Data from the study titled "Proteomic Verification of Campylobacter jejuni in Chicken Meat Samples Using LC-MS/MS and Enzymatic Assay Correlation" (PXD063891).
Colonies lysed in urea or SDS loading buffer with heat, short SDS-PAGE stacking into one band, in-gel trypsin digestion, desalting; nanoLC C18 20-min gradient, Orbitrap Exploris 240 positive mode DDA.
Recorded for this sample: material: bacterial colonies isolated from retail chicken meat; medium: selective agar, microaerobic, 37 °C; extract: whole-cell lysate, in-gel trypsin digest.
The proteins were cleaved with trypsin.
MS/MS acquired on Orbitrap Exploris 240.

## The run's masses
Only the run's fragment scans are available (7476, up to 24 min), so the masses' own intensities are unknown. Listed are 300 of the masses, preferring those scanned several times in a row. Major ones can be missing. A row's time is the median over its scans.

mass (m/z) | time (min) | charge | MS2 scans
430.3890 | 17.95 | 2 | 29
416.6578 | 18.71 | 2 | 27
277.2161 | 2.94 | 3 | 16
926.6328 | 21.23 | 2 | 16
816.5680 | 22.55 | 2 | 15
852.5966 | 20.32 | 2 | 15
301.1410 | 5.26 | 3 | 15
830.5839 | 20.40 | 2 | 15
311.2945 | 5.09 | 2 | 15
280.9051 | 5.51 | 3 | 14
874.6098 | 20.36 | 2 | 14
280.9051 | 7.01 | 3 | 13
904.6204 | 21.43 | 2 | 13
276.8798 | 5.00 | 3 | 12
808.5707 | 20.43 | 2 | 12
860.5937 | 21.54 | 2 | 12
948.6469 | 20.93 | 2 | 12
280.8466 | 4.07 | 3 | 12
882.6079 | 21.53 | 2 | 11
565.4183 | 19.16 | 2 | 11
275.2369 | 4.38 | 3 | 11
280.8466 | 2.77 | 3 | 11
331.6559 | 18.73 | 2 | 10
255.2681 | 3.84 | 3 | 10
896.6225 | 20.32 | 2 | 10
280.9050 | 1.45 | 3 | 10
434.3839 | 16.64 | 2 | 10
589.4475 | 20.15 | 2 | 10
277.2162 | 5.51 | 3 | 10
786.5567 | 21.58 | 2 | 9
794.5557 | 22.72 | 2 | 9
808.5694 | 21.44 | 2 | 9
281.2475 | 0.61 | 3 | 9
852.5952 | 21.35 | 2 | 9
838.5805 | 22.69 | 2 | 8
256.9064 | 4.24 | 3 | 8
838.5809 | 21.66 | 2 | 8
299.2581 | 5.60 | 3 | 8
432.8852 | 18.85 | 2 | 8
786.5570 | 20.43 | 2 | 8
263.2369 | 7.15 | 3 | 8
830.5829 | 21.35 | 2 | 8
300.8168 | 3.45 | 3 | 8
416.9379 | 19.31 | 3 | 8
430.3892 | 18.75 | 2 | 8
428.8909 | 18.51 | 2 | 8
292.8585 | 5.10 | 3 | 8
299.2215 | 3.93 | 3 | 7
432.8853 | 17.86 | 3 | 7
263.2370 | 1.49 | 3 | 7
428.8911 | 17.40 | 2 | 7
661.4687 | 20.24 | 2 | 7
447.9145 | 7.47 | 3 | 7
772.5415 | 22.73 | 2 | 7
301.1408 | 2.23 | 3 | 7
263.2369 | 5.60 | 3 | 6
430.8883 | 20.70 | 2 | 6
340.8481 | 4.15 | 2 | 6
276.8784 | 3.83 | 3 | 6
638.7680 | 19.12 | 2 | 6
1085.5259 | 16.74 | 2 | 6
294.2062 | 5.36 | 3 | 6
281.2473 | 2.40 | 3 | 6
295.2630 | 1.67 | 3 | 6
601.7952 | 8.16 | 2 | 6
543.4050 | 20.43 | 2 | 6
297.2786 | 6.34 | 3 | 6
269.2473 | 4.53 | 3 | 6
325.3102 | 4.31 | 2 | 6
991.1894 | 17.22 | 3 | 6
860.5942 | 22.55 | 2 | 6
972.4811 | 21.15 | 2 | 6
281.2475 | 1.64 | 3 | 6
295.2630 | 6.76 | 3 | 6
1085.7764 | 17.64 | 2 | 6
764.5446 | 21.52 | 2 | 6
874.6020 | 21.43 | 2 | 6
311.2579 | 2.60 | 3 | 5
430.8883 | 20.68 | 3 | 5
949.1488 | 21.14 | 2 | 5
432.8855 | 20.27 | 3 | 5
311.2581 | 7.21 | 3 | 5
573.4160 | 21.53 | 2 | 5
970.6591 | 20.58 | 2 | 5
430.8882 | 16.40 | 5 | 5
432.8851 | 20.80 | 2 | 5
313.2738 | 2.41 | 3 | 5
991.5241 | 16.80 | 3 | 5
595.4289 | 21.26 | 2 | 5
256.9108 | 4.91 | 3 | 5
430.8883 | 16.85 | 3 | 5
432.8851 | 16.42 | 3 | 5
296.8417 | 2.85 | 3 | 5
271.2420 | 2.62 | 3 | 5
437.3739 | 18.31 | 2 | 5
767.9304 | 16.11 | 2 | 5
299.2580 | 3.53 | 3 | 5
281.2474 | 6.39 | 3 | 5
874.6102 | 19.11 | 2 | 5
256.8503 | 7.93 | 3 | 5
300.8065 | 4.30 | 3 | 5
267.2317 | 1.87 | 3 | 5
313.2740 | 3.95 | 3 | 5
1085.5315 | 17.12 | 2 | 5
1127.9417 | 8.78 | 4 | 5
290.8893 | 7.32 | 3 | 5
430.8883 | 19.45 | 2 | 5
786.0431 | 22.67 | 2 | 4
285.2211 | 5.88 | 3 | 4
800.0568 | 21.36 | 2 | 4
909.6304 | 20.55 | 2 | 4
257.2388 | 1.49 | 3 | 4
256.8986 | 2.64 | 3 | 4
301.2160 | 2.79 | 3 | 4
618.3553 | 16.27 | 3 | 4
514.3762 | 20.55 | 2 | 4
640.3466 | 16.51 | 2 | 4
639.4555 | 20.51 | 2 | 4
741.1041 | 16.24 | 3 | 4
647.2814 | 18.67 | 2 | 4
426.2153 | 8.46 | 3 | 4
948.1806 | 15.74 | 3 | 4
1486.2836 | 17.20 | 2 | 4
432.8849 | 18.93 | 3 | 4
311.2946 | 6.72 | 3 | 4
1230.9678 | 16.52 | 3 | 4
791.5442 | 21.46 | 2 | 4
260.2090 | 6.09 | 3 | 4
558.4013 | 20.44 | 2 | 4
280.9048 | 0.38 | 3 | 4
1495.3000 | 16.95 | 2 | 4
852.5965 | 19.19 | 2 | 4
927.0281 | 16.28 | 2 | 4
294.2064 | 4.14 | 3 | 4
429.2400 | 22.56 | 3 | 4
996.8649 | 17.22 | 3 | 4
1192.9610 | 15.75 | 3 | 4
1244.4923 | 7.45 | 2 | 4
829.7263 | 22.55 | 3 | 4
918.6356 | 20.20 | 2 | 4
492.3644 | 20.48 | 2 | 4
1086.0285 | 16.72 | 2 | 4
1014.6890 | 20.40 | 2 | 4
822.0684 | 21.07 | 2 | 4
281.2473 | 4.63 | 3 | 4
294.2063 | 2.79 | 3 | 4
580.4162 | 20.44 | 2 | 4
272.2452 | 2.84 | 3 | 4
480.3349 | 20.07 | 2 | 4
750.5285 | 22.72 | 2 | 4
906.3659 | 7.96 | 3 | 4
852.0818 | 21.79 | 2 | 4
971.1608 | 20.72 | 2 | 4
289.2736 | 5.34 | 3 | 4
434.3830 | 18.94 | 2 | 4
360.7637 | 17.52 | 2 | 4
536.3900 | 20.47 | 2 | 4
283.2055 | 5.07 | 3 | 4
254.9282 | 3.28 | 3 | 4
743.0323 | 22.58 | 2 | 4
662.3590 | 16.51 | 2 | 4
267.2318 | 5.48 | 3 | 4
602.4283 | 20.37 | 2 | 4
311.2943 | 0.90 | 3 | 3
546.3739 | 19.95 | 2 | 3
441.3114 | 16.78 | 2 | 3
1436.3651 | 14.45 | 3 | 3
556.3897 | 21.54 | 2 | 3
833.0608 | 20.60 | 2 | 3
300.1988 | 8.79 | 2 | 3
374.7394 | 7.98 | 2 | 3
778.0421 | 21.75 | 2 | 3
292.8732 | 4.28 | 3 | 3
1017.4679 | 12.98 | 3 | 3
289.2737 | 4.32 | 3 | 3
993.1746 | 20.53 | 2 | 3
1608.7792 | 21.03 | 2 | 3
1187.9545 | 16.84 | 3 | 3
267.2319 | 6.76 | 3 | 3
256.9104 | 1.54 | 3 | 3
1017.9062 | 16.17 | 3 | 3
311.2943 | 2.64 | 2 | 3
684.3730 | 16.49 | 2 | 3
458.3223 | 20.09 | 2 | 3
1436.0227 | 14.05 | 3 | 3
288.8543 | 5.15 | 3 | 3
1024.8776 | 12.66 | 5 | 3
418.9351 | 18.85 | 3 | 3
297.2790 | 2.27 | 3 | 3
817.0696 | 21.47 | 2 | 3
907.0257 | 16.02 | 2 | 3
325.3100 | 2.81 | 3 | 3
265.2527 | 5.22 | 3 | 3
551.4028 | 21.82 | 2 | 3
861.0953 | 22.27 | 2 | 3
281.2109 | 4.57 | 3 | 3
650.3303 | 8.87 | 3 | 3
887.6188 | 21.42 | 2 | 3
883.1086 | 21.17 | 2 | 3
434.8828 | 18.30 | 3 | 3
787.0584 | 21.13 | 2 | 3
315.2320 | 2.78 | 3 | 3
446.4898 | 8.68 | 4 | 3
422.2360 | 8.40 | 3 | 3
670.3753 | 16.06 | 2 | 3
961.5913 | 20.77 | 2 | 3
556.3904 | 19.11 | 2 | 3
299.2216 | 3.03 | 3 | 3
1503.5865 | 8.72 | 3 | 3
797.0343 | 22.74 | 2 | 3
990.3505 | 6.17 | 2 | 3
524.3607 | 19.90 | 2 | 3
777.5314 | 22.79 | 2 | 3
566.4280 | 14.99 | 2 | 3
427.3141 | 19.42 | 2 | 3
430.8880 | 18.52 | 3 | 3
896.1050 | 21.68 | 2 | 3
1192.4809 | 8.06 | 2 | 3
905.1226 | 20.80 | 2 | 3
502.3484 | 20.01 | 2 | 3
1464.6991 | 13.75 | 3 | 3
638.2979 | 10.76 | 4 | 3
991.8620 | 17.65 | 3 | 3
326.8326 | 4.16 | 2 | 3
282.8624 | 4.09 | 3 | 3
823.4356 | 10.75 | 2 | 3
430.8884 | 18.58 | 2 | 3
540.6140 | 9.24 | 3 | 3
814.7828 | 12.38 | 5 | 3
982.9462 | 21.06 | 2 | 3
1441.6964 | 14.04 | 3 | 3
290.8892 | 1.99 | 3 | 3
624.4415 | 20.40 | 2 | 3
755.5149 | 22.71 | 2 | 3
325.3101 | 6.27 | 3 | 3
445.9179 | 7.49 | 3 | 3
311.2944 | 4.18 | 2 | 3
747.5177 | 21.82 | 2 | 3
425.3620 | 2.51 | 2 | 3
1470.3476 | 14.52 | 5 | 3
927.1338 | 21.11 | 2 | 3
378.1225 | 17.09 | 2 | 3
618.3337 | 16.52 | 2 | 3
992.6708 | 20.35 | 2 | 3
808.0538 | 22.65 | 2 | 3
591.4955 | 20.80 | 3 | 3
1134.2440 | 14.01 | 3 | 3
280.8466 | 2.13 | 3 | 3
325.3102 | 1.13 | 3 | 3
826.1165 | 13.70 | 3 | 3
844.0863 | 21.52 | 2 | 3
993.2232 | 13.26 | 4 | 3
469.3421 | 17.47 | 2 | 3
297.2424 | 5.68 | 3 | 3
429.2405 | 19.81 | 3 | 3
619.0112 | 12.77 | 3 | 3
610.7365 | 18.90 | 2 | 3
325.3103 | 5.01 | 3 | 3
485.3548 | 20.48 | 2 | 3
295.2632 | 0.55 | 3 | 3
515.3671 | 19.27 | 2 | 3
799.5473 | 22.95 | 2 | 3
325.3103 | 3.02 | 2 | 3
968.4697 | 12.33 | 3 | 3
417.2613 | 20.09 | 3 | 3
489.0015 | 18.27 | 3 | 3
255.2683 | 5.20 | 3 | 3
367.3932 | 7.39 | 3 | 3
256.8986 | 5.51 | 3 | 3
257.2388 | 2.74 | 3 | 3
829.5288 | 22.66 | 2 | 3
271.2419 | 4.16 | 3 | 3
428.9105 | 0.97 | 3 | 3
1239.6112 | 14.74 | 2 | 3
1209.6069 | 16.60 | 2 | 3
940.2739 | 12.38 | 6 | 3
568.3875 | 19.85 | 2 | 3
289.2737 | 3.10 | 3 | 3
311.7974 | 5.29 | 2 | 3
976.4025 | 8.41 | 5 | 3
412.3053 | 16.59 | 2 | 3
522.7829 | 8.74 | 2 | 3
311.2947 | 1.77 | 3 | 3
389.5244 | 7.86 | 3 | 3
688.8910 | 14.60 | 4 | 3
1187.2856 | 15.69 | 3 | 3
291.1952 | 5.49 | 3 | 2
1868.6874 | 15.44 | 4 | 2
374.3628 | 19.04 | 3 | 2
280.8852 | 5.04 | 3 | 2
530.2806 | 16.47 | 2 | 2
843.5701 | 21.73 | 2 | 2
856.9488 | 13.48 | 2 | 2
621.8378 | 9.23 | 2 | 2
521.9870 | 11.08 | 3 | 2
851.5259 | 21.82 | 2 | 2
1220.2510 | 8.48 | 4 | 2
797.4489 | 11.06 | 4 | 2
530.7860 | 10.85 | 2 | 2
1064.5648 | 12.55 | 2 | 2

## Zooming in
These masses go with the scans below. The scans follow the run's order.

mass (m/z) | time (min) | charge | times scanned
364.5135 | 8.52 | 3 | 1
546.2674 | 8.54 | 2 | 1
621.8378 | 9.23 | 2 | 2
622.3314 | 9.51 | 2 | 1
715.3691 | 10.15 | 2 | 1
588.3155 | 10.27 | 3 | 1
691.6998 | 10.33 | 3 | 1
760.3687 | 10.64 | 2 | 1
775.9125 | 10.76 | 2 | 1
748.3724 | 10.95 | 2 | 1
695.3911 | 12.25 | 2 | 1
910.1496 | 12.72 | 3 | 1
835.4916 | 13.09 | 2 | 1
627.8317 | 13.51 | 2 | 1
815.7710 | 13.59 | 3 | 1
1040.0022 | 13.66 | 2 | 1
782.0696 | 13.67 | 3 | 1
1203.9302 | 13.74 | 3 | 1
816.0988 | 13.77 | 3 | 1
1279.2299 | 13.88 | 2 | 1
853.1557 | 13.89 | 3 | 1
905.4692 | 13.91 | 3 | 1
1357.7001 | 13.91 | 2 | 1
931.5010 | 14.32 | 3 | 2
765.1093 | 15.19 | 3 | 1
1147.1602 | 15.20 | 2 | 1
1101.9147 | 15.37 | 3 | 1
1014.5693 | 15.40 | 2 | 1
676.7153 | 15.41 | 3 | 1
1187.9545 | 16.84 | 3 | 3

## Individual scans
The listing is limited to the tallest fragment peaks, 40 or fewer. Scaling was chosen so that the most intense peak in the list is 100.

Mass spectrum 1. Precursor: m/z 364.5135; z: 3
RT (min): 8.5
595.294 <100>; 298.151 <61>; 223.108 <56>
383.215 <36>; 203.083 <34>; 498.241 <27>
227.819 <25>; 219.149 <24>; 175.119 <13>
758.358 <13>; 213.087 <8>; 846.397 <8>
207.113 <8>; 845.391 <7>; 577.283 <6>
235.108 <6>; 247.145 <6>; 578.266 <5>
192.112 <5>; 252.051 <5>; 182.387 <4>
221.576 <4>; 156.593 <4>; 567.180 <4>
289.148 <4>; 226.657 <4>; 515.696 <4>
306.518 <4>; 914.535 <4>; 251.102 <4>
Peptide: VFSYPDAHR
Confidence: 99%
Fragment annotation: y1 175.119 | y2++ 156.593 | y3 383.215 | y3++ 192.112 | y4 498.241 | y5 595.294 | y5++ 298.151 | y6 758.358 | y7 845.391 | b2 247.145 | y5-H2O 577.283 | y5-NH3 578.266 | y5-H2O++ 289.148 | a2 219.149 | internal-FS-CO 207.113 | internal-PD 213.087 | internal-SY-CO 223.108 | internal-FS 235.108 | internal-SY 251.102

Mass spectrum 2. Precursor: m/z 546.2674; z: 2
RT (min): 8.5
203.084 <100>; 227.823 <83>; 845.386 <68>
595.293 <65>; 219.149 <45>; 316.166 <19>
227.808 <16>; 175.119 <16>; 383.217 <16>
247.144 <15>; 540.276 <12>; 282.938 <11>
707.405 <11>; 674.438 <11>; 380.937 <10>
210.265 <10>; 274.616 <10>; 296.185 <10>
The same neutral mass as scan 1, in a different charge state and at about the same time. Shared peaks include scan 1's b2, y1, y3, y5 and y7.
Peptide: VFSYPDAHR
Confidence: 99%
Fragment annotation: y1 175.119 | y3 383.217 | y5 595.293 | y7 845.386 | b2 247.144 | b3-H2O 316.166 | a2 219.149

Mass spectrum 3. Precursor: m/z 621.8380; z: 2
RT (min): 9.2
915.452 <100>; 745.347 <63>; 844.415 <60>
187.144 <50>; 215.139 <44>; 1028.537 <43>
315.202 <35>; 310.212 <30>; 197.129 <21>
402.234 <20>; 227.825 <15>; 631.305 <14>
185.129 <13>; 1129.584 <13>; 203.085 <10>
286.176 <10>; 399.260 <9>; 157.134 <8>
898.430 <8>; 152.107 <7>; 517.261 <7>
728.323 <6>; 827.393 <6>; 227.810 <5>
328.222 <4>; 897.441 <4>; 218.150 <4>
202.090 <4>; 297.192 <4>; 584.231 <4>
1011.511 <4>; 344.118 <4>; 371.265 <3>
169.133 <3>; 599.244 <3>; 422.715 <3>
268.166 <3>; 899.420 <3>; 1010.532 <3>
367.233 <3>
Peptide: LTIAVNNDSPAK
Confidence: 99%
Fragment annotation: y2 218.150 | y3 315.202 | y4 402.234 | y5 517.261 | y6 631.305 | y7 745.347 | y8 844.415 | y8++ 422.715 | y9 915.452 | y10 1028.537 | y11 1129.584 | b2 215.139 | b3 328.222 | b4 399.260 | y3-H2O 297.192 | y7-NH3 728.323 | y8-NH3 827.393 | y9-H2O 897.441 | y9-NH3 898.430 | y10-H2O 1010.532 | y10-NH3 1011.511 | b2-H2O 197.129 | b3-H2O 310.212 | a2 187.144 | a4 371.265 | internal-IA-CO 157.134 | internal-IA 185.129 | internal-TIA-H2O 268.166 | internal-TIA 286.176 | internal-NND 344.118

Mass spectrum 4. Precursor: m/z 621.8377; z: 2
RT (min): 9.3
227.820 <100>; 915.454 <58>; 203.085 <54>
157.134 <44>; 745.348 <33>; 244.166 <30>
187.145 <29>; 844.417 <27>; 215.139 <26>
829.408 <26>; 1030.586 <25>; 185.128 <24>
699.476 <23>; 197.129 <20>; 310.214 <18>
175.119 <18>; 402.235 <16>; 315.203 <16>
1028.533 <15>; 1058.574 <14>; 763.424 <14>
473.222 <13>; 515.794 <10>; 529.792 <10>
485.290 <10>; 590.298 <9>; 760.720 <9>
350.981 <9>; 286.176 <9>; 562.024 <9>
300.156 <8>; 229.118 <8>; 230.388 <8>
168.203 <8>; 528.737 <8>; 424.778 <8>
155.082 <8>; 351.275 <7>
The same precursor as scan 3 and at about the same time. Recurring here: scan 3's b2, y3, y4, y7, y8, y9 and y10.
Peptide: LTIAVNNDSPAK
Confidence: 99%
Fragment annotation: y3 315.203 | y4 402.235 | y7 745.348 | y8 844.417 | y9 915.454 | y10 1028.533 | b2 215.139 | b2-H2O 197.129 | b3-H2O 310.214 | a2 187.145 | internal-TIA 286.176

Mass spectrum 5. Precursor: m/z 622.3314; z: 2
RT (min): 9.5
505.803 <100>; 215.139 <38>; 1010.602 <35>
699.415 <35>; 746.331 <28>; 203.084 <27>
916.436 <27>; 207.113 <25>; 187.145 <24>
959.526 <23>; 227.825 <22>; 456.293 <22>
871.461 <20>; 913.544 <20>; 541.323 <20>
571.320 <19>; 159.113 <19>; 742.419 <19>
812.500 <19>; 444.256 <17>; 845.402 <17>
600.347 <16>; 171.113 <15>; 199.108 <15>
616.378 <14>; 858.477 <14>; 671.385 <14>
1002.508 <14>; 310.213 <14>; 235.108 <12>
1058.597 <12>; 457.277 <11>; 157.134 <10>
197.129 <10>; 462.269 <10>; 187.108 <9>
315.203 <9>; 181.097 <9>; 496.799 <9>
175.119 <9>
Peptide: LTIAVNN[Deamidated]DSPAK
Confidence: 45%
Close rivals: LTIAVN[Deamidated]NDSPAK (prob. 45%)
Fragment annotation under the best match: y3 315.203 | y7 746.331 | y8 845.402 | y9 916.436 | b2 215.139 | b2-H2O 197.129 | b3-H2O 310.213 | a2 187.145

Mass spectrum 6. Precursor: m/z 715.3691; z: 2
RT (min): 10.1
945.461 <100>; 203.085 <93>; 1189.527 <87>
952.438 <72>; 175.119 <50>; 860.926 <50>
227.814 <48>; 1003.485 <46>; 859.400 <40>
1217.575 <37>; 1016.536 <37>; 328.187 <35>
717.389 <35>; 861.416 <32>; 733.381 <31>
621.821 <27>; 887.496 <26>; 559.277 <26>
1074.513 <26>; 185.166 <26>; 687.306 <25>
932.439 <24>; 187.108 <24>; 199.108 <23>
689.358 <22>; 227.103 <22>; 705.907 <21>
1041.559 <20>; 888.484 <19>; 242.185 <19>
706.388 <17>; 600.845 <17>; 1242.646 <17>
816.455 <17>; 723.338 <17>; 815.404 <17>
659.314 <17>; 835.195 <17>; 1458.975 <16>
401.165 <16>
Peptide: VIDVAAGDLGDSAAR
Confidence: 99%
Fragment annotation: y1 175.119 | y7 689.358 | y9 861.416 | y10 932.439 | y11 1003.485 | y13 1217.575 | b3 328.187 | a2 185.166 | internal-DLGD 401.165

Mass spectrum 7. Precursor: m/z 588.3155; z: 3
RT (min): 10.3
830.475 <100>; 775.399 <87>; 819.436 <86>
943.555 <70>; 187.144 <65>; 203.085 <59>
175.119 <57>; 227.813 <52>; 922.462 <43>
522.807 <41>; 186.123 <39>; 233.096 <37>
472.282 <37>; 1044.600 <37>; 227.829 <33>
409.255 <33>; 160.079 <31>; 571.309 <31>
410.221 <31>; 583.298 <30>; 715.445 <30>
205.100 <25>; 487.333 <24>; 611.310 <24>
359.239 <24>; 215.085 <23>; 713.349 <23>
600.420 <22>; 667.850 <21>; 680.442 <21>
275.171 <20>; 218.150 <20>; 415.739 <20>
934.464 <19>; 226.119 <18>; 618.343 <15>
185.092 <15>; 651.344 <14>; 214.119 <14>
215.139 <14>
Peptide: VNDSITANAKFDVIGKA
Confidence: 45%
Fragment annotation: y2 218.150 | y3 275.171 | b2 214.119 | a2 186.123

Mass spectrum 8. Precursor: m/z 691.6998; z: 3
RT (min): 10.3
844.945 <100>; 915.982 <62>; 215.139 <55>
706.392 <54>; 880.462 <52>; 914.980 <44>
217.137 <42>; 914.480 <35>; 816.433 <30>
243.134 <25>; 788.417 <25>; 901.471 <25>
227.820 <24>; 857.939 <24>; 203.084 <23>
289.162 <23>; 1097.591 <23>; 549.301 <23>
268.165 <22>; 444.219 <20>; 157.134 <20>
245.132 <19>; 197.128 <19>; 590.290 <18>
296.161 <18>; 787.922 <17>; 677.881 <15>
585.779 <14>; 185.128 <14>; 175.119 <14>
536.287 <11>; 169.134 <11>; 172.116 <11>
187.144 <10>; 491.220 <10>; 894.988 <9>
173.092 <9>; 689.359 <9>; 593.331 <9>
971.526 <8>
Peptide: ELAAGGYGGLIGVGQGSTRGPR
Confidence: 90%
Fragment annotation: y1 175.119 | y11++ 536.287 | y14++ 677.881 | y15++ 706.392 | y16++ 787.922 | y17++ 816.433 | y18++ 844.945 | y19++ 880.462 | y20++ 915.982 | b2 243.134 | b20++ 901.471 | b3-H2O 296.161 | a2 215.139 | internal-LA-CO 157.134 | internal-LA 185.128 | y16++ isotope 788.417

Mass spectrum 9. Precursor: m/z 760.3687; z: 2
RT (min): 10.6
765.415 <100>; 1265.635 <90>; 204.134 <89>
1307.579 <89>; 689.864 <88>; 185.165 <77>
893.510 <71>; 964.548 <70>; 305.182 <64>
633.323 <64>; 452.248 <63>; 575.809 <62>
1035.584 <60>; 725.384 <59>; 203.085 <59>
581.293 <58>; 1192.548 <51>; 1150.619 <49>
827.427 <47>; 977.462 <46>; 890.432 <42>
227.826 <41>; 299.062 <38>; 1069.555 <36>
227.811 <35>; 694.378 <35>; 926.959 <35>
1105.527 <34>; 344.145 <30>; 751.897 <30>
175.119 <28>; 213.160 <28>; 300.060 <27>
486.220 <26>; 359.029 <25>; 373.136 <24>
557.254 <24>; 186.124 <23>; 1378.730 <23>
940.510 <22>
Peptide: LVDSGASGNWMQVR
Confidence: 90%
Fragment annotation: y1 175.119 | y7 890.432 | y8 977.462 | y10 1105.527 | y11 1192.548 | y12 1307.579 | b2 213.160 | a2 185.165
Further peaks fit a co-eluting peptide: AALDDAAKAIEFTGK/2 at m/z 760.90, with y2 204.134 | y3 305.182 | y4 452.248 | b5 486.220 | b6 557.254 | y5 581.293 | y6 694.378 | y7 765.415 | b9 827.427 | y8 893.510 | b10 940.510 | y9 964.548 | y10 1035.584 | b11 1069.555 | y12 1265.635 | y13 1378.730

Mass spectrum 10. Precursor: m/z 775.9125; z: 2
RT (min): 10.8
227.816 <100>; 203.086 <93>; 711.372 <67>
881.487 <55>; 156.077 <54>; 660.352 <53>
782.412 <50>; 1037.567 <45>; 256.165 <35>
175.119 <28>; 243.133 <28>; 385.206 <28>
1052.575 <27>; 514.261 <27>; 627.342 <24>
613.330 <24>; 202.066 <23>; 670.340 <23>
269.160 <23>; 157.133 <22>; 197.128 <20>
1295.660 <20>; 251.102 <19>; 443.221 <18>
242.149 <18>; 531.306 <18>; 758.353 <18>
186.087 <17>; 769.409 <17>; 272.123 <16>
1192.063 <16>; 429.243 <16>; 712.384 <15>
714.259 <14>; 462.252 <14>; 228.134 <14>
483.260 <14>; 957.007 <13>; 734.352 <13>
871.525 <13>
Peptide: AAIEEGVVAGGGSALIH
Confidence: 99%
Fragment annotation: y1 156.077 | y2 269.160 | y8 711.372 | y9 782.412 | y10 881.487 | y12 1037.567 | y14 1295.660 | b3 256.165 | b4 385.206 | b7 670.340 | b8 769.409 | internal-AGG 186.087 | internal-VAG 228.134

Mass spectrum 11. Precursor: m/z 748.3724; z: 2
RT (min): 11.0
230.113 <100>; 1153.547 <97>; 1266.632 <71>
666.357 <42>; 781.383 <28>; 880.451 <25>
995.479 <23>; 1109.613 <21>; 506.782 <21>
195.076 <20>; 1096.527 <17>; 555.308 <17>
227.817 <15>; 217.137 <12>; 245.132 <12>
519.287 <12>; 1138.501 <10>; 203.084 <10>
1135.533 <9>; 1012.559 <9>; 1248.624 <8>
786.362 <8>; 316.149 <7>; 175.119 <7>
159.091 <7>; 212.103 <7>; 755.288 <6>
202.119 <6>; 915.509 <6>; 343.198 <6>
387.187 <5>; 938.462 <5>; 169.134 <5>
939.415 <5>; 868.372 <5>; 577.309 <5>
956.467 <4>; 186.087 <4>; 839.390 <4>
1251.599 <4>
Peptide: TQIGTDVDFGSLSR
Confidence: 99%
Fragment annotation: y1 175.119 | y5 519.287 | y6 666.357 | y7 781.383 | y8 880.451 | y9 995.479 | y10 1096.527 | y11 1153.547 | y12 1266.632 | b2 230.113 | b3 343.198 | y11-H2O 1135.533 | y12-H2O 1248.624 | b2-H2O 212.103 | a2 202.119 | internal-TDV 316.149 | internal-IGTD 387.187

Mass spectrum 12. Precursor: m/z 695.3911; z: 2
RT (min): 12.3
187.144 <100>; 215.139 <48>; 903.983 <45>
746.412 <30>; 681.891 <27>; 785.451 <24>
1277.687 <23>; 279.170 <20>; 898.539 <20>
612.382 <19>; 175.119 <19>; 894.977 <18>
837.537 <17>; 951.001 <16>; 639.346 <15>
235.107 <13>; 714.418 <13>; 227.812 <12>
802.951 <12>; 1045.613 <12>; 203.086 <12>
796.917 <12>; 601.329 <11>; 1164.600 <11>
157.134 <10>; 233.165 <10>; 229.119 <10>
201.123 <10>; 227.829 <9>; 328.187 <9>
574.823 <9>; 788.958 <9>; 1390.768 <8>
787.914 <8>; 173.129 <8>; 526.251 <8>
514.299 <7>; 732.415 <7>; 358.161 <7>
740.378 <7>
Peptide: AATTFLALSPLER
Confidence: 99%
Fragment annotation: y1 175.119 | y4 514.299 | y5 601.329 | y6 714.418 | y7 785.451 | y8 898.539 | y9 1045.613

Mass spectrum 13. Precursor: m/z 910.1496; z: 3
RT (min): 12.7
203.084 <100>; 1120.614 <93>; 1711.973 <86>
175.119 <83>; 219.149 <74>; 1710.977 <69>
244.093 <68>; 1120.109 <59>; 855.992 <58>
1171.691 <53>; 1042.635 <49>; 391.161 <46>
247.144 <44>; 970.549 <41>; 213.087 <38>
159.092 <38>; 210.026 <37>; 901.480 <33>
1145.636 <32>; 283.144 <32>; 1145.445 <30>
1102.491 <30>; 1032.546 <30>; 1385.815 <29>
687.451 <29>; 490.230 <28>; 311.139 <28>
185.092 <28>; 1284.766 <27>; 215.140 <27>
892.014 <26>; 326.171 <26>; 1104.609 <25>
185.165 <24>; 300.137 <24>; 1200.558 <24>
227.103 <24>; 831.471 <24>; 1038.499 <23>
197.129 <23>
Peptide: VFQDPMAGTAPDLTIEQNLSLALKR
Confidence: 90%
Fragment annotation: y1 175.119 | y6 687.451 | y9 1042.635 | y10 1171.691 | y11 1284.766 | y12 1385.815 | y15 1710.977 | y15++ 855.992 | y18++ 970.549 | y21++ 1120.109 | b2 247.144 | b4 490.230 | a2 219.149 | internal-PMA 300.137 | internal-PDL 326.171 | internal-FQD 391.161 | y21++ isotope 1120.614 | y15 isotope 1711.973

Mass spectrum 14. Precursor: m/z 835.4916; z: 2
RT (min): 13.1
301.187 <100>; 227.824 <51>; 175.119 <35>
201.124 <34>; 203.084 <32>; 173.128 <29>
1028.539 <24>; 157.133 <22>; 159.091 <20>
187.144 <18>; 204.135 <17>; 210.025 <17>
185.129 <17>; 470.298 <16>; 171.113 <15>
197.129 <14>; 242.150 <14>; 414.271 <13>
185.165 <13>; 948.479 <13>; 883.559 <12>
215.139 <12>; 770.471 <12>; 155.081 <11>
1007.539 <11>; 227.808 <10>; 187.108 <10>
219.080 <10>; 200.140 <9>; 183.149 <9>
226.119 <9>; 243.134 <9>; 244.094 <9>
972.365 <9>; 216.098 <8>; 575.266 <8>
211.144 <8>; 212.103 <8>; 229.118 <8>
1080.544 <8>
Peptide: SLSTADLVIGSVLIPGK
Confidence: 90%
Fragment annotation: y2 204.135 | y3 301.187 | y4 414.271 | y8 770.471 | y9 883.559 | b2 201.124 | b6 575.266 | y2-NH3 187.108 | a2 173.128

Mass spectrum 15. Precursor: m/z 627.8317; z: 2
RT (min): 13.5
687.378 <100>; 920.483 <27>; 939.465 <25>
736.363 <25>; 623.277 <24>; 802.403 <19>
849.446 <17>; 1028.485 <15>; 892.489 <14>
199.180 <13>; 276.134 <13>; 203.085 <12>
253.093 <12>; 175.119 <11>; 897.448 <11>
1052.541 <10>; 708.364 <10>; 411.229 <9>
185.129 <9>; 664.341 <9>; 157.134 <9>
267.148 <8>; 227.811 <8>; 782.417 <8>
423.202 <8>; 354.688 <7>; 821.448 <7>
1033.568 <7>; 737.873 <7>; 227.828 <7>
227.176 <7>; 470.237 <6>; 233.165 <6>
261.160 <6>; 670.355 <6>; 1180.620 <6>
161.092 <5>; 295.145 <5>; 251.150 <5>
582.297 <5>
Peptide: LLMDFAFLER
Confidence: 90%
Fragment annotation: y1 175.119 | y6 782.417 | y7 897.448 | y8 1028.485 | b2 227.176 | a2 199.180

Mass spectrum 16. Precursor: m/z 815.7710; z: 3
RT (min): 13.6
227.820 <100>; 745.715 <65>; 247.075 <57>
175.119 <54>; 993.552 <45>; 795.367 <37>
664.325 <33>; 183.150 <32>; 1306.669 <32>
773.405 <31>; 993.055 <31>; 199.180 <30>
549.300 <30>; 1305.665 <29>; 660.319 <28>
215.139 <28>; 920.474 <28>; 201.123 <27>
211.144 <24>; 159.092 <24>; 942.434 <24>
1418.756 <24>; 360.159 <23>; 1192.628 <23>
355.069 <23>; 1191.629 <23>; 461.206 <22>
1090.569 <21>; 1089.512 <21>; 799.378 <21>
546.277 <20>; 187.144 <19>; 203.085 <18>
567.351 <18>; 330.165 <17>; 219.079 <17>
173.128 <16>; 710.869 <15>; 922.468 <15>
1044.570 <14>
Peptide: MDITPIIDKLNTGLFINGQWR
Confidence: 99%
Fragment annotation: y1 175.119 | y4 546.277 | y5 660.319 | y6 773.405 | y7 920.474 | y9 1090.569 | y10 1191.629 | y11 1305.665 | y12 1418.756 | y17++ 993.055 | b2 247.075 | b3 360.159 | b4 461.206 | a2 219.079 | internal-DIT 330.165 | internal-PIIDK 567.351 | imm W 159.092 | y17++ isotope 993.552 | y10 isotope 1192.628 | y11 isotope 1306.669

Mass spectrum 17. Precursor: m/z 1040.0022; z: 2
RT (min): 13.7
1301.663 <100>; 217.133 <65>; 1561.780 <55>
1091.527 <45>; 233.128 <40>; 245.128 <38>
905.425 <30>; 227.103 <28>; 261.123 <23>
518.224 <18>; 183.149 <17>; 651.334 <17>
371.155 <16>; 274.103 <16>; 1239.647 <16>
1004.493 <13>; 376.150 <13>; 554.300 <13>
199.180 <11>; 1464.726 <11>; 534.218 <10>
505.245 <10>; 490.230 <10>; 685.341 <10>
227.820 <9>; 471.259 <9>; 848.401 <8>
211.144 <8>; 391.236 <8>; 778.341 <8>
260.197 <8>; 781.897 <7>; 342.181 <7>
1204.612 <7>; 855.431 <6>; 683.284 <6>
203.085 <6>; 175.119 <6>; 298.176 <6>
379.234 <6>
Peptide: SGEPFPYPISVGYMYMLK
Confidence: 99%
Fragment annotation: y2 260.197 | y3 391.236 | y4 554.300 | y5 685.341 | y6 848.401 | y7 905.425 | y8 1004.493 | y9 1091.527 | y10 1204.612 | y11 1301.663 | y11++ 651.334 | y12 1464.726 | y13 1561.780 | b3 274.103 | b4 371.155 | b5 518.224 | b7 778.341 | a5 490.230 | internal-PI-CO 183.149 | internal-PI 211.144 | internal-PF-CO 217.133 | internal-EP 227.103 | internal-PY-CO 233.128 | internal-PF 245.128 | internal-PY 261.123 | internal-PIS 298.176 | internal-PFP 342.181 | internal-PYPI 471.259 | internal-PFPY 505.245

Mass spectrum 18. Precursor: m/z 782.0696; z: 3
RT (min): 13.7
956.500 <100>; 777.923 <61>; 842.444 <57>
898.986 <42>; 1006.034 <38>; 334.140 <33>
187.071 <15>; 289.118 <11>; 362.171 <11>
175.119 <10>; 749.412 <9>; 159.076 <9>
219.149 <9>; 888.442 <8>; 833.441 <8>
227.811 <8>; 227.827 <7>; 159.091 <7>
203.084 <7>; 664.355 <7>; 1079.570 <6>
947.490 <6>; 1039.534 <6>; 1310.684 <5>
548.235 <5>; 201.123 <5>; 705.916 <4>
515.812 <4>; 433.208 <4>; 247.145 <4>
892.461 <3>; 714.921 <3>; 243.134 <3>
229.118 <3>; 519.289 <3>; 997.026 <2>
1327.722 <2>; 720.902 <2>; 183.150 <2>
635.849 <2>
Peptide: DAFVDIEGGIGTLFTYSGVARR
Confidence: 99%
Fragment annotation: y1 175.119 | y11++ 635.849 | y12 1327.722 | y12++ 664.355 | y13++ 720.902 | y14++ 749.412 | y15++ 777.923 | y16++ 842.444 | y17++ 898.986 | y18++ 956.500 | y19++ 1006.034 | y20++ 1079.570 | b2 187.071 | b3 334.140 | b4 433.208 | b5 548.235 | y8-NH3 892.461 | y9-NH3 1039.534 | y12-NH3 1310.684 | y16-H2O++ 833.441 | y18-H2O++ 947.490 | y19-H2O++ 997.026 | a2 159.076 | internal-DI-CO 201.123 | internal-FV-CO 219.149 | internal-DI 229.118 | internal-IE 243.134 | internal-FV 247.145 | internal-FVD 362.171

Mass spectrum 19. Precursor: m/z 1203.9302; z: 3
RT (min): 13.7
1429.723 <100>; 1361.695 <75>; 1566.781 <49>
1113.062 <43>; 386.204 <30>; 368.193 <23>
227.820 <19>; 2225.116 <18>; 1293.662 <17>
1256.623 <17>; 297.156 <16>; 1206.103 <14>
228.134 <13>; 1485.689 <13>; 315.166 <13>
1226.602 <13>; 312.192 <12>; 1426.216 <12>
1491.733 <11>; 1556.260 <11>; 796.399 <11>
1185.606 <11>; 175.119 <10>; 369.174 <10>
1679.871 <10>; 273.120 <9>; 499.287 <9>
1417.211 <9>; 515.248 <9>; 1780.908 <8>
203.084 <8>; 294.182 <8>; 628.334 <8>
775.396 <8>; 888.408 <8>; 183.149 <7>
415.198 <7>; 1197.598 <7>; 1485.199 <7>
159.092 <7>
Peptide: LNSAIEMEPITWPEFATIHPFAPIEQTQGWR
Confidence: 99%
Fragment annotation: y1 175.119 | y10 1185.606 | y12 1429.723 | y13 1566.781 | y14 1679.871 | y15 1780.908 | y19 2225.116 | y19++ 1113.062 | y20++ 1206.103 | y21++ 1256.623 | y23++ 1361.695 | y24++ 1426.216 | y25++ 1491.733 | y26++ 1556.260 | b2 228.134 | b3 315.166 | b4 386.204 | b5 499.287 | b6 628.334 | b8 888.408 | y20-NH3++ 1197.598 | y24-H2O++ 1417.211 | b3-H2O 297.156 | b4-H2O 368.193 | b4-NH3 369.174 | internal-NSA 273.120 | internal-PIT-H2O 294.182 | internal-PIT 312.192 | imm W 159.092

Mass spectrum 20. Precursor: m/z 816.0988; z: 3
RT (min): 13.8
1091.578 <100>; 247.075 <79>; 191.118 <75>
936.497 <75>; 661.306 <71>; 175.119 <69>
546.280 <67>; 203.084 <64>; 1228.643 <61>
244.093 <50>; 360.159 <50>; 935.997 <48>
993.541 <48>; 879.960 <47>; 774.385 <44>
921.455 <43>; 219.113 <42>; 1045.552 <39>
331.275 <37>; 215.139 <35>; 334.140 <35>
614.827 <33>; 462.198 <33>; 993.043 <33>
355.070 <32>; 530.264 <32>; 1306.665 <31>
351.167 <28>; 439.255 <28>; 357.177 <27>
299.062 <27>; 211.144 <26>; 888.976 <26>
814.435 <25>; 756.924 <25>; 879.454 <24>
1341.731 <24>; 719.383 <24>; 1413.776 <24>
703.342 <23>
Relative to scan 16, the neutral mass is about 0.98 Da heavier. Shared peaks include that scan's b2, b3, y1 and y4. Moved by the same mass, divided by the ion's charge: that scan's y5 to 661.306, y6 to 774.385, y7 to 921.455, y11 to 1306.665, y17++ to 993.541.
Peptide: MDITPIIDKLNTGLFIN[Deamidated]GQWR
Confidence: 99%
Fragment annotation: y1 175.119 | y4 546.280 | y5 661.306 | y6 774.385 | y7 921.455 | y9 1091.578 | y11 1306.665 | y17++ 993.541 | b2 247.075 | b3 360.159 | y15-NH3++ 879.960 | y16-H2O++ 935.997 | y16-NH3++ 936.497 | internal-PI 211.144 | internal-IT 215.139 | internal-PIID 439.255

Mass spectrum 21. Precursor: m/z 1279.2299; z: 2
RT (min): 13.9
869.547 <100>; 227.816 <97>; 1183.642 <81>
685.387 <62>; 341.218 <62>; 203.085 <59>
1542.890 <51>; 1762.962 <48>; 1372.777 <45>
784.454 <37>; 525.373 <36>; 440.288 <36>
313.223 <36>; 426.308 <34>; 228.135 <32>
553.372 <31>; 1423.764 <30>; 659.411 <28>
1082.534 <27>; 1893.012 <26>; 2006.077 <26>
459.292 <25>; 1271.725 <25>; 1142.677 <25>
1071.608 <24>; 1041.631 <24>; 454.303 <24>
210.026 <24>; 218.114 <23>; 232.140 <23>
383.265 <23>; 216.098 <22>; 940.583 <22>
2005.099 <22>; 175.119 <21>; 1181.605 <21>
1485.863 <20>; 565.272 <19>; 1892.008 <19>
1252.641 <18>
Peptide: GIGLIVLEGYGLTETTAPITVNVVK
Confidence: 99%
Fragment annotation: y4 459.292 | y6 659.411 | y8 869.547 | y9 940.583 | y10 1041.631 | y11 1142.677 | y12 1271.725 | y13 1372.777 | y14 1485.863 | y15 1542.890 | y17 1762.962 | y18 1892.008 | y19 2005.099 | b3 228.135 | b4 341.218 | b5 454.303 | b6 553.372 | a4 313.223 | a5 426.308 | a6 525.373 | internal-GLIV 383.265 | y18 isotope 1893.012

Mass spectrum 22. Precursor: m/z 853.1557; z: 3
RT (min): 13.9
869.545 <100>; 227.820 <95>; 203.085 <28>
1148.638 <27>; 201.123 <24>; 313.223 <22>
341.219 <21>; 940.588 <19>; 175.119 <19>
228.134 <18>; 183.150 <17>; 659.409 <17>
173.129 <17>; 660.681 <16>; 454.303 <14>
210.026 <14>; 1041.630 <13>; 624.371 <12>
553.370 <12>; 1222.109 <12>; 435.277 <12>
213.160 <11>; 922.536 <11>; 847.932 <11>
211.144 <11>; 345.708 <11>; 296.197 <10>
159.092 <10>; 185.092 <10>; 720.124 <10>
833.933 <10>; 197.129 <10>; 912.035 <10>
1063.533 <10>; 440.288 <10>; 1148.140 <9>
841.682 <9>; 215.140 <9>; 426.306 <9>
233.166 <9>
Same neutral mass as scan 21, at another charge and at about the same time. The peaks in common include that scan's b3, b4, b5, b6, y6, y8, y9 and y10.
Peptide: GIGLIVLEGYGLTETTAPITVNVVK
Confidence: 90%
Fragment annotation: y3++ 173.129 | y6 659.409 | y8 869.545 | y8++ 435.277 | y9 940.588 | y10 1041.630 | b3 228.134 | b4 341.219 | b5 454.303 | b6 553.370 | a4 313.223 | a5 426.306 | internal-PITVNV 624.371

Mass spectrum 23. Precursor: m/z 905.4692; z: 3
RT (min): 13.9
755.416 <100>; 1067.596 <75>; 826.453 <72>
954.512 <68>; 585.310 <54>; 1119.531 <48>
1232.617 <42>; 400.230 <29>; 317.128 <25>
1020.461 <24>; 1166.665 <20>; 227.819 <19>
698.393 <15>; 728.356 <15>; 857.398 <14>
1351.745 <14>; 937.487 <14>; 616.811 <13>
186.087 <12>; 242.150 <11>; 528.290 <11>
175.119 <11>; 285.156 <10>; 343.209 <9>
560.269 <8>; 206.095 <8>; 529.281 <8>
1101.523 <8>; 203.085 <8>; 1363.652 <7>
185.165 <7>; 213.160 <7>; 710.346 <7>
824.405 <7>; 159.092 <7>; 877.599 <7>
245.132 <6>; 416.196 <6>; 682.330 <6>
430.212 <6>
Peptide: AGISGDQVEYVIMGQVLQAGLGQGPAR
Confidence: 99%
Fragment annotation: y1 175.119 | y3 343.209 | y4 400.230 | y5 528.290 | y6 585.310 | y7 698.393 | y8 755.416 | y9 826.453 | y10 954.512 | y11 1067.596 | y12 1166.665 | y14 1351.745 | b3 242.150 | b8 728.356 | b9 857.398 | b10 1020.461 | b11 1119.531 | b12 1232.617 | b13 1363.652 | y10-NH3 937.487 | b8-H2O 710.346 | b11-H2O 1101.523 | internal-VI-CO 185.165 | internal-GQ 186.087 | internal-VI 213.160 | internal-IM 245.132 | internal-GQV 285.156 | internal-MGQ 317.128 | internal-MGQV 416.196 | internal-IMGQ 430.212

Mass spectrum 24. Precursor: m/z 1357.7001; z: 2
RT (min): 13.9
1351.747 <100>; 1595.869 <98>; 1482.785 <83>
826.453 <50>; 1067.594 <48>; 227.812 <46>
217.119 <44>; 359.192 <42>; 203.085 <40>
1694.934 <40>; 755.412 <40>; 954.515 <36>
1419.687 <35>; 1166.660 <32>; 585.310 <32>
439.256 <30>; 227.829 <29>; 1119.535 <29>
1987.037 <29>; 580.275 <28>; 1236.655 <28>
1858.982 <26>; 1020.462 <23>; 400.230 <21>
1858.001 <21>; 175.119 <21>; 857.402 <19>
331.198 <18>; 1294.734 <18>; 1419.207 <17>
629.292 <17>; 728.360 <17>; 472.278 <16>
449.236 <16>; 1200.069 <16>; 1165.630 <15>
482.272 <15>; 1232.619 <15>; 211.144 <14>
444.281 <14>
The same neutral mass as scan 23, in a different charge state and at about the same time. Shared peaks include scan 23's y4, y6, y8, y9, y10, y11, y12 and y14.
Peptide: AGISGDQVEYVIMGQVLQAGLGQGPAR
Confidence: 99%
Fragment annotation: y1 175.119 | y4 400.230 | y6 585.310 | y8 755.412 | y9 826.453 | y10 954.515 | y11 1067.594 | y12 1166.660 | y13 1294.734 | y14 1351.747 | y15 1482.785 | y16 1595.869 | y17 1694.934 | y18 1858.001 | y19 1987.037 | b7 629.292 | b8 728.360 | b9 857.402 | b10 1020.462 | b11 1119.535 | b12 1232.619

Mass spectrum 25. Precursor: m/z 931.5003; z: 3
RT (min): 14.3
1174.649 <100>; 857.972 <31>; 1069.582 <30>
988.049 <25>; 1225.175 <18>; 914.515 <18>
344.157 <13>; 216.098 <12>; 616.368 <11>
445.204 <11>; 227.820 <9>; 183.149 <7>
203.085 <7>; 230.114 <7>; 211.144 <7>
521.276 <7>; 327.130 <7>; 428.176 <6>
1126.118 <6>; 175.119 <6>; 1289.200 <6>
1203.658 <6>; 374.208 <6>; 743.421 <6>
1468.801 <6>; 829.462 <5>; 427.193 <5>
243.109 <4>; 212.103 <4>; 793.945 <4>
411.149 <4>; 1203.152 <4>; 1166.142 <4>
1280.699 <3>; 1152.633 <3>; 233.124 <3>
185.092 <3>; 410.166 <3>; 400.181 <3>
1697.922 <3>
Peptide: TNQTPIYFIGATPFNLLGLDRWVR
Confidence: 99%
Fragment annotation: y1 175.119 | y4 616.368 | y12++ 743.421 | y13++ 793.945 | y14++ 829.462 | y15++ 857.972 | y16++ 914.515 | y17++ 988.049 | y18++ 1069.582 | y19++ 1126.118 | y20++ 1174.649 | y21++ 1225.175 | y22++ 1289.200 | b2 216.098 | b3 344.157 | b4 445.204 | y12-NH3 1468.801 | y15-NH3 1697.922 | y20-NH3++ 1166.142 | y22-NH3++ 1280.699 | b3-NH3 327.130 | b4-H2O 427.193 | b4-NH3 428.176 | internal-PI-CO 183.149 | internal-PI 211.144 | internal-QT-H2O 212.103 | internal-QT 230.114 | internal-NQ 243.109 | internal-PIY 374.208 | internal-PIYF 521.276

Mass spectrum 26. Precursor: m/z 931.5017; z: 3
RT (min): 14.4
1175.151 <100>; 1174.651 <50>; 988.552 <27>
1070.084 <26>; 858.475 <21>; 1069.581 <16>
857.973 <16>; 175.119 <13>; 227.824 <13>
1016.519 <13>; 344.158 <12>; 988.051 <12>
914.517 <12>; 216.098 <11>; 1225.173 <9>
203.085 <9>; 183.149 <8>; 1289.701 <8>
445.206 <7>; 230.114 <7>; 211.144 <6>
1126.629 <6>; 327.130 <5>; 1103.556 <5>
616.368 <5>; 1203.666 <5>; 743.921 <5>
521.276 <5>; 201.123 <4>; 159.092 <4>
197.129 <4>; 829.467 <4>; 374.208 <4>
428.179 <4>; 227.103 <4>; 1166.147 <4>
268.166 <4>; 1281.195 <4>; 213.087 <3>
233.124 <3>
The same precursor as scan 25 and at about the same time. The peaks in common include scan 25's y4, y14++, y15++, y16++, y17++, y18++, y20++ and y21++.
Peptide: TNQTPIYFIGATPFNLLGLDRWVR
Confidence: 90%
Fragment annotation: y1 175.119 | y4 616.368 | y14++ 829.467 | y15++ 857.973 | y16++ 914.517 | y17++ 988.051 | y18++ 1069.581 | y20++ 1174.651 | y21++ 1225.173 | b2 216.098 | b3 344.158 | b4 445.206 | y20-NH3++ 1166.147 | b3-NH3 327.130 | b4-NH3 428.179 | internal-GAT 230.114 | internal-PIY 374.208 | internal-PIYF 521.276 | imm W 159.092 | y15++ isotope 858.475 | y17++ isotope 988.552 | y18++ isotope 1070.084 | y20++ isotope 1175.151

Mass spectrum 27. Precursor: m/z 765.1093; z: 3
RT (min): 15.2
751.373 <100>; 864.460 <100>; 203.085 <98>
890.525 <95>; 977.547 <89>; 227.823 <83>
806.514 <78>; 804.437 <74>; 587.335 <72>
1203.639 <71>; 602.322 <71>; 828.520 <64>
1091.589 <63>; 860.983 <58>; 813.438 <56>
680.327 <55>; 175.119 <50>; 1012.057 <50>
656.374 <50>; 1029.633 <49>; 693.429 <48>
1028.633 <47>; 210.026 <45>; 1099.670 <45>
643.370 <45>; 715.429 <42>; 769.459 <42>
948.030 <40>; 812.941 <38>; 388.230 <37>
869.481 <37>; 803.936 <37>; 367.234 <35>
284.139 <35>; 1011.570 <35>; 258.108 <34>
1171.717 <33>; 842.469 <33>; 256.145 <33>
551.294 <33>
Peptide: VPLGVVAGILPWNSPLMIAAFK
Confidence: 90%
Fragment annotation: y8 890.525 | y9 977.547 | y10 1091.589 | b4 367.234 | b8 693.429 | b9 806.514

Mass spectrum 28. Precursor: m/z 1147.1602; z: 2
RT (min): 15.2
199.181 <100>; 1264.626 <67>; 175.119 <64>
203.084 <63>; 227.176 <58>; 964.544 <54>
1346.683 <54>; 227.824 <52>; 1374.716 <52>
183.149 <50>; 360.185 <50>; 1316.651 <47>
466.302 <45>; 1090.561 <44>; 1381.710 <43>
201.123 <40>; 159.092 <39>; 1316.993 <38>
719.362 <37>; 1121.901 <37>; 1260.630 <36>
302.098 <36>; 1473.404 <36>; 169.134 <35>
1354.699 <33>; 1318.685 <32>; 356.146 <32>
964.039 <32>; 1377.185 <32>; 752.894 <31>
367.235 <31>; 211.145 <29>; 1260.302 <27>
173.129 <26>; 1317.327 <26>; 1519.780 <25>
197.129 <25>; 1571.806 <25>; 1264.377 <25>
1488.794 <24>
Peptide: VPLGVVAGILPWNSPLMIAAFK
Confidence: 60%
Fragment annotation: y12 1374.716 | y18++ 964.039 | b2 197.129 | b4 367.235 | b5 466.302 | y11-NH3 1260.630 | a2 169.134 | imm W 159.092 | y18++ isotope 964.544

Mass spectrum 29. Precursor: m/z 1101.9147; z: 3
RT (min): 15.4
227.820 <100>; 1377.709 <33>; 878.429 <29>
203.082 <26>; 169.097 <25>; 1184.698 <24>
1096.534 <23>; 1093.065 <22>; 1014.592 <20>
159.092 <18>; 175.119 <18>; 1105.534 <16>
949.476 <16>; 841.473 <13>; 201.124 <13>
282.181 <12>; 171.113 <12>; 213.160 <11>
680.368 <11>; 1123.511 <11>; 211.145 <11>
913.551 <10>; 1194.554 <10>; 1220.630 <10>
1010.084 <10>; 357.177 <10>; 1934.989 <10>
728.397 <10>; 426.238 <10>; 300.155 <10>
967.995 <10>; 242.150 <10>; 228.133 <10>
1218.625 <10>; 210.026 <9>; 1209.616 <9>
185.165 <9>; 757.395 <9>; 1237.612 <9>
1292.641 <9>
Peptide: GLAMGAGDAVHIADEELLGADLGLTAEVLAAAIR
Confidence: 60%
Fragment annotation: y1 175.119 | y9 913.551 | y10 1014.592 | y12 1184.698 | b2 171.113 | b3 242.150

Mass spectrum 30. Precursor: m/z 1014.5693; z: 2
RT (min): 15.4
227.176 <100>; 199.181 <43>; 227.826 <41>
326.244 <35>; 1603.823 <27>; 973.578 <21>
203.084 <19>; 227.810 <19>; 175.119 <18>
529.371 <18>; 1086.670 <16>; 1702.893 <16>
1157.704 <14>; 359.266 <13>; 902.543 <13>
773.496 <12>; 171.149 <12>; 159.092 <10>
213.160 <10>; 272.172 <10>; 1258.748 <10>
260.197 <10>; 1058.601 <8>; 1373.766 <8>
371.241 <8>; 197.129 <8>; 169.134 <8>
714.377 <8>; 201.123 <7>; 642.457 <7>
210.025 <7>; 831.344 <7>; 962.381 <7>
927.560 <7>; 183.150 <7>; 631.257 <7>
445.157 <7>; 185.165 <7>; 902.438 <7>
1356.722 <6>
Peptide: ILVVDDDTALAEMIGIVLK
Confidence: 99%
Fragment annotation: y2 260.197 | y3 359.266 | y5 529.371 | y6 642.457 | y7 773.496 | y8 902.543 | y9 973.578 | y10 1086.670 | y11 1157.704 | y12 1258.748 | y13 1373.766 | y15 1603.823 | y16 1702.893 | b2 227.176 | b3 326.244 | a2 199.181 | internal-LV-CO 185.165 | internal-LV 213.160 | internal-VDDD 445.157

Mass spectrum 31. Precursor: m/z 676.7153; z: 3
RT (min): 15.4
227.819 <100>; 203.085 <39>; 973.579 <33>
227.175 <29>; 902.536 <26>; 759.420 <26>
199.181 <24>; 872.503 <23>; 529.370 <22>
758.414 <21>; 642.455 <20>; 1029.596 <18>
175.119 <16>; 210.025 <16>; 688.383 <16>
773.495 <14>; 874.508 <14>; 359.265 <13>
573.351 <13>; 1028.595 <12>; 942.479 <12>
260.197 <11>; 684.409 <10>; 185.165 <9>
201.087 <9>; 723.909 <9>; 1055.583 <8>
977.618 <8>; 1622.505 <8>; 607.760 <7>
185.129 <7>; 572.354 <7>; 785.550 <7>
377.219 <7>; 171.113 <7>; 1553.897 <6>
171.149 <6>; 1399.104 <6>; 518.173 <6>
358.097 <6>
Same neutral mass as scan 30, at another charge and at about the same time. Recurring here: scan 30's b2, y2, y3, y5, y6, y7, y8 and y9.
Peptide: ILVVDDDTALAEMIGIVLK
Confidence: 99%
Fragment annotation: y2 260.197 | y3 359.265 | y5 529.370 | y6 642.455 | y7 773.495 | y8 902.536 | y9 973.579 | b2 227.175 | b9 942.479 | a2 199.181

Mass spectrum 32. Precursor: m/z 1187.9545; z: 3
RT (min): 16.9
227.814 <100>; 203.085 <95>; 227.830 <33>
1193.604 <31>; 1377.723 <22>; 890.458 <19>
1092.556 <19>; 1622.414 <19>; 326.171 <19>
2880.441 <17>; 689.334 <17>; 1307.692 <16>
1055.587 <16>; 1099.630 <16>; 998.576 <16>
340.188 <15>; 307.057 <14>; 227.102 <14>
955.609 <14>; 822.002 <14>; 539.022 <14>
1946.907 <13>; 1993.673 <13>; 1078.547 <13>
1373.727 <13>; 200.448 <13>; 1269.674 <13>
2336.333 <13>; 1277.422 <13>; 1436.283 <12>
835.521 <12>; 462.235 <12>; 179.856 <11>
Peptide: no reliable match

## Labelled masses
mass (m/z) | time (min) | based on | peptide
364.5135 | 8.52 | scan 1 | VFSYPDAHR
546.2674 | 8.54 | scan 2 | VFSYPDAHR
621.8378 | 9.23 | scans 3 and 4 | LTIAVNNDSPAK
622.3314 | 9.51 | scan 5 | LTIAVNN[Deamidated]DSPAK (site uncertain)
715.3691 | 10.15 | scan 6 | VIDVAAGDLGDSAAR
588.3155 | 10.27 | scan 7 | VNDSITANAKFDVIGKA (only a guess)
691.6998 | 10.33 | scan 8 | ELAAGGYGGLIGVGQGSTRGPR
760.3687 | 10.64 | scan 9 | LVDSGASGNWMQVR
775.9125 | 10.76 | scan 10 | AAIEEGVVAGGGSALIH
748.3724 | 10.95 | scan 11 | TQIGTDVDFGSLSR
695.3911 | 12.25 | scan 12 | AATTFLALSPLER
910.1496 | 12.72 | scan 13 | VFQDPMAGTAPDLTIEQNLSLALKR
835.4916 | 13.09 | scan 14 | SLSTADLVIGSVLIPGK
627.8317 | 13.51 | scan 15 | LLMDFAFLER
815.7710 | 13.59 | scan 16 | MDITPIIDKLNTGLFINGQWR
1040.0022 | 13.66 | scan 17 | SGEPFPYPISVGYMYMLK
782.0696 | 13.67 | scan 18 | DAFVDIEGGIGTLFTYSGVARR
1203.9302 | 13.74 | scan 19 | LNSAIEMEPITWPEFATIHPFAPIEQTQGWR
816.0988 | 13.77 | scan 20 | MDITPIIDKLNTGLFIN[Deamidated]GQWR
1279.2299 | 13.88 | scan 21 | GIGLIVLEGYGLTETTAPITVNVVK
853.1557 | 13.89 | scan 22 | GIGLIVLEGYGLTETTAPITVNVVK
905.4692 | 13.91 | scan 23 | AGISGDQVEYVIMGQVLQAGLGQGPAR
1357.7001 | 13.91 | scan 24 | AGISGDQVEYVIMGQVLQAGLGQGPAR
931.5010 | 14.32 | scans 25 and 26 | TNQTPIYFIGATPFNLLGLDRWVR
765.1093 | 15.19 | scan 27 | VPLGVVAGILPWNSPLMIAAFK
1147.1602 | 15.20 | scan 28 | VPLGVVAGILPWNSPLMIAAFK (uncertain)
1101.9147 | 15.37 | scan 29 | GLAMGAGDAVHIADEELLGADLGLTAEVLAAAIR (uncertain)
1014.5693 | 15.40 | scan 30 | ILVVDDDTALAEMIGIVLK
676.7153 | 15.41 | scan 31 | ILVVDDDTALAEMIGIVLK
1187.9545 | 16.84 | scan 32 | no label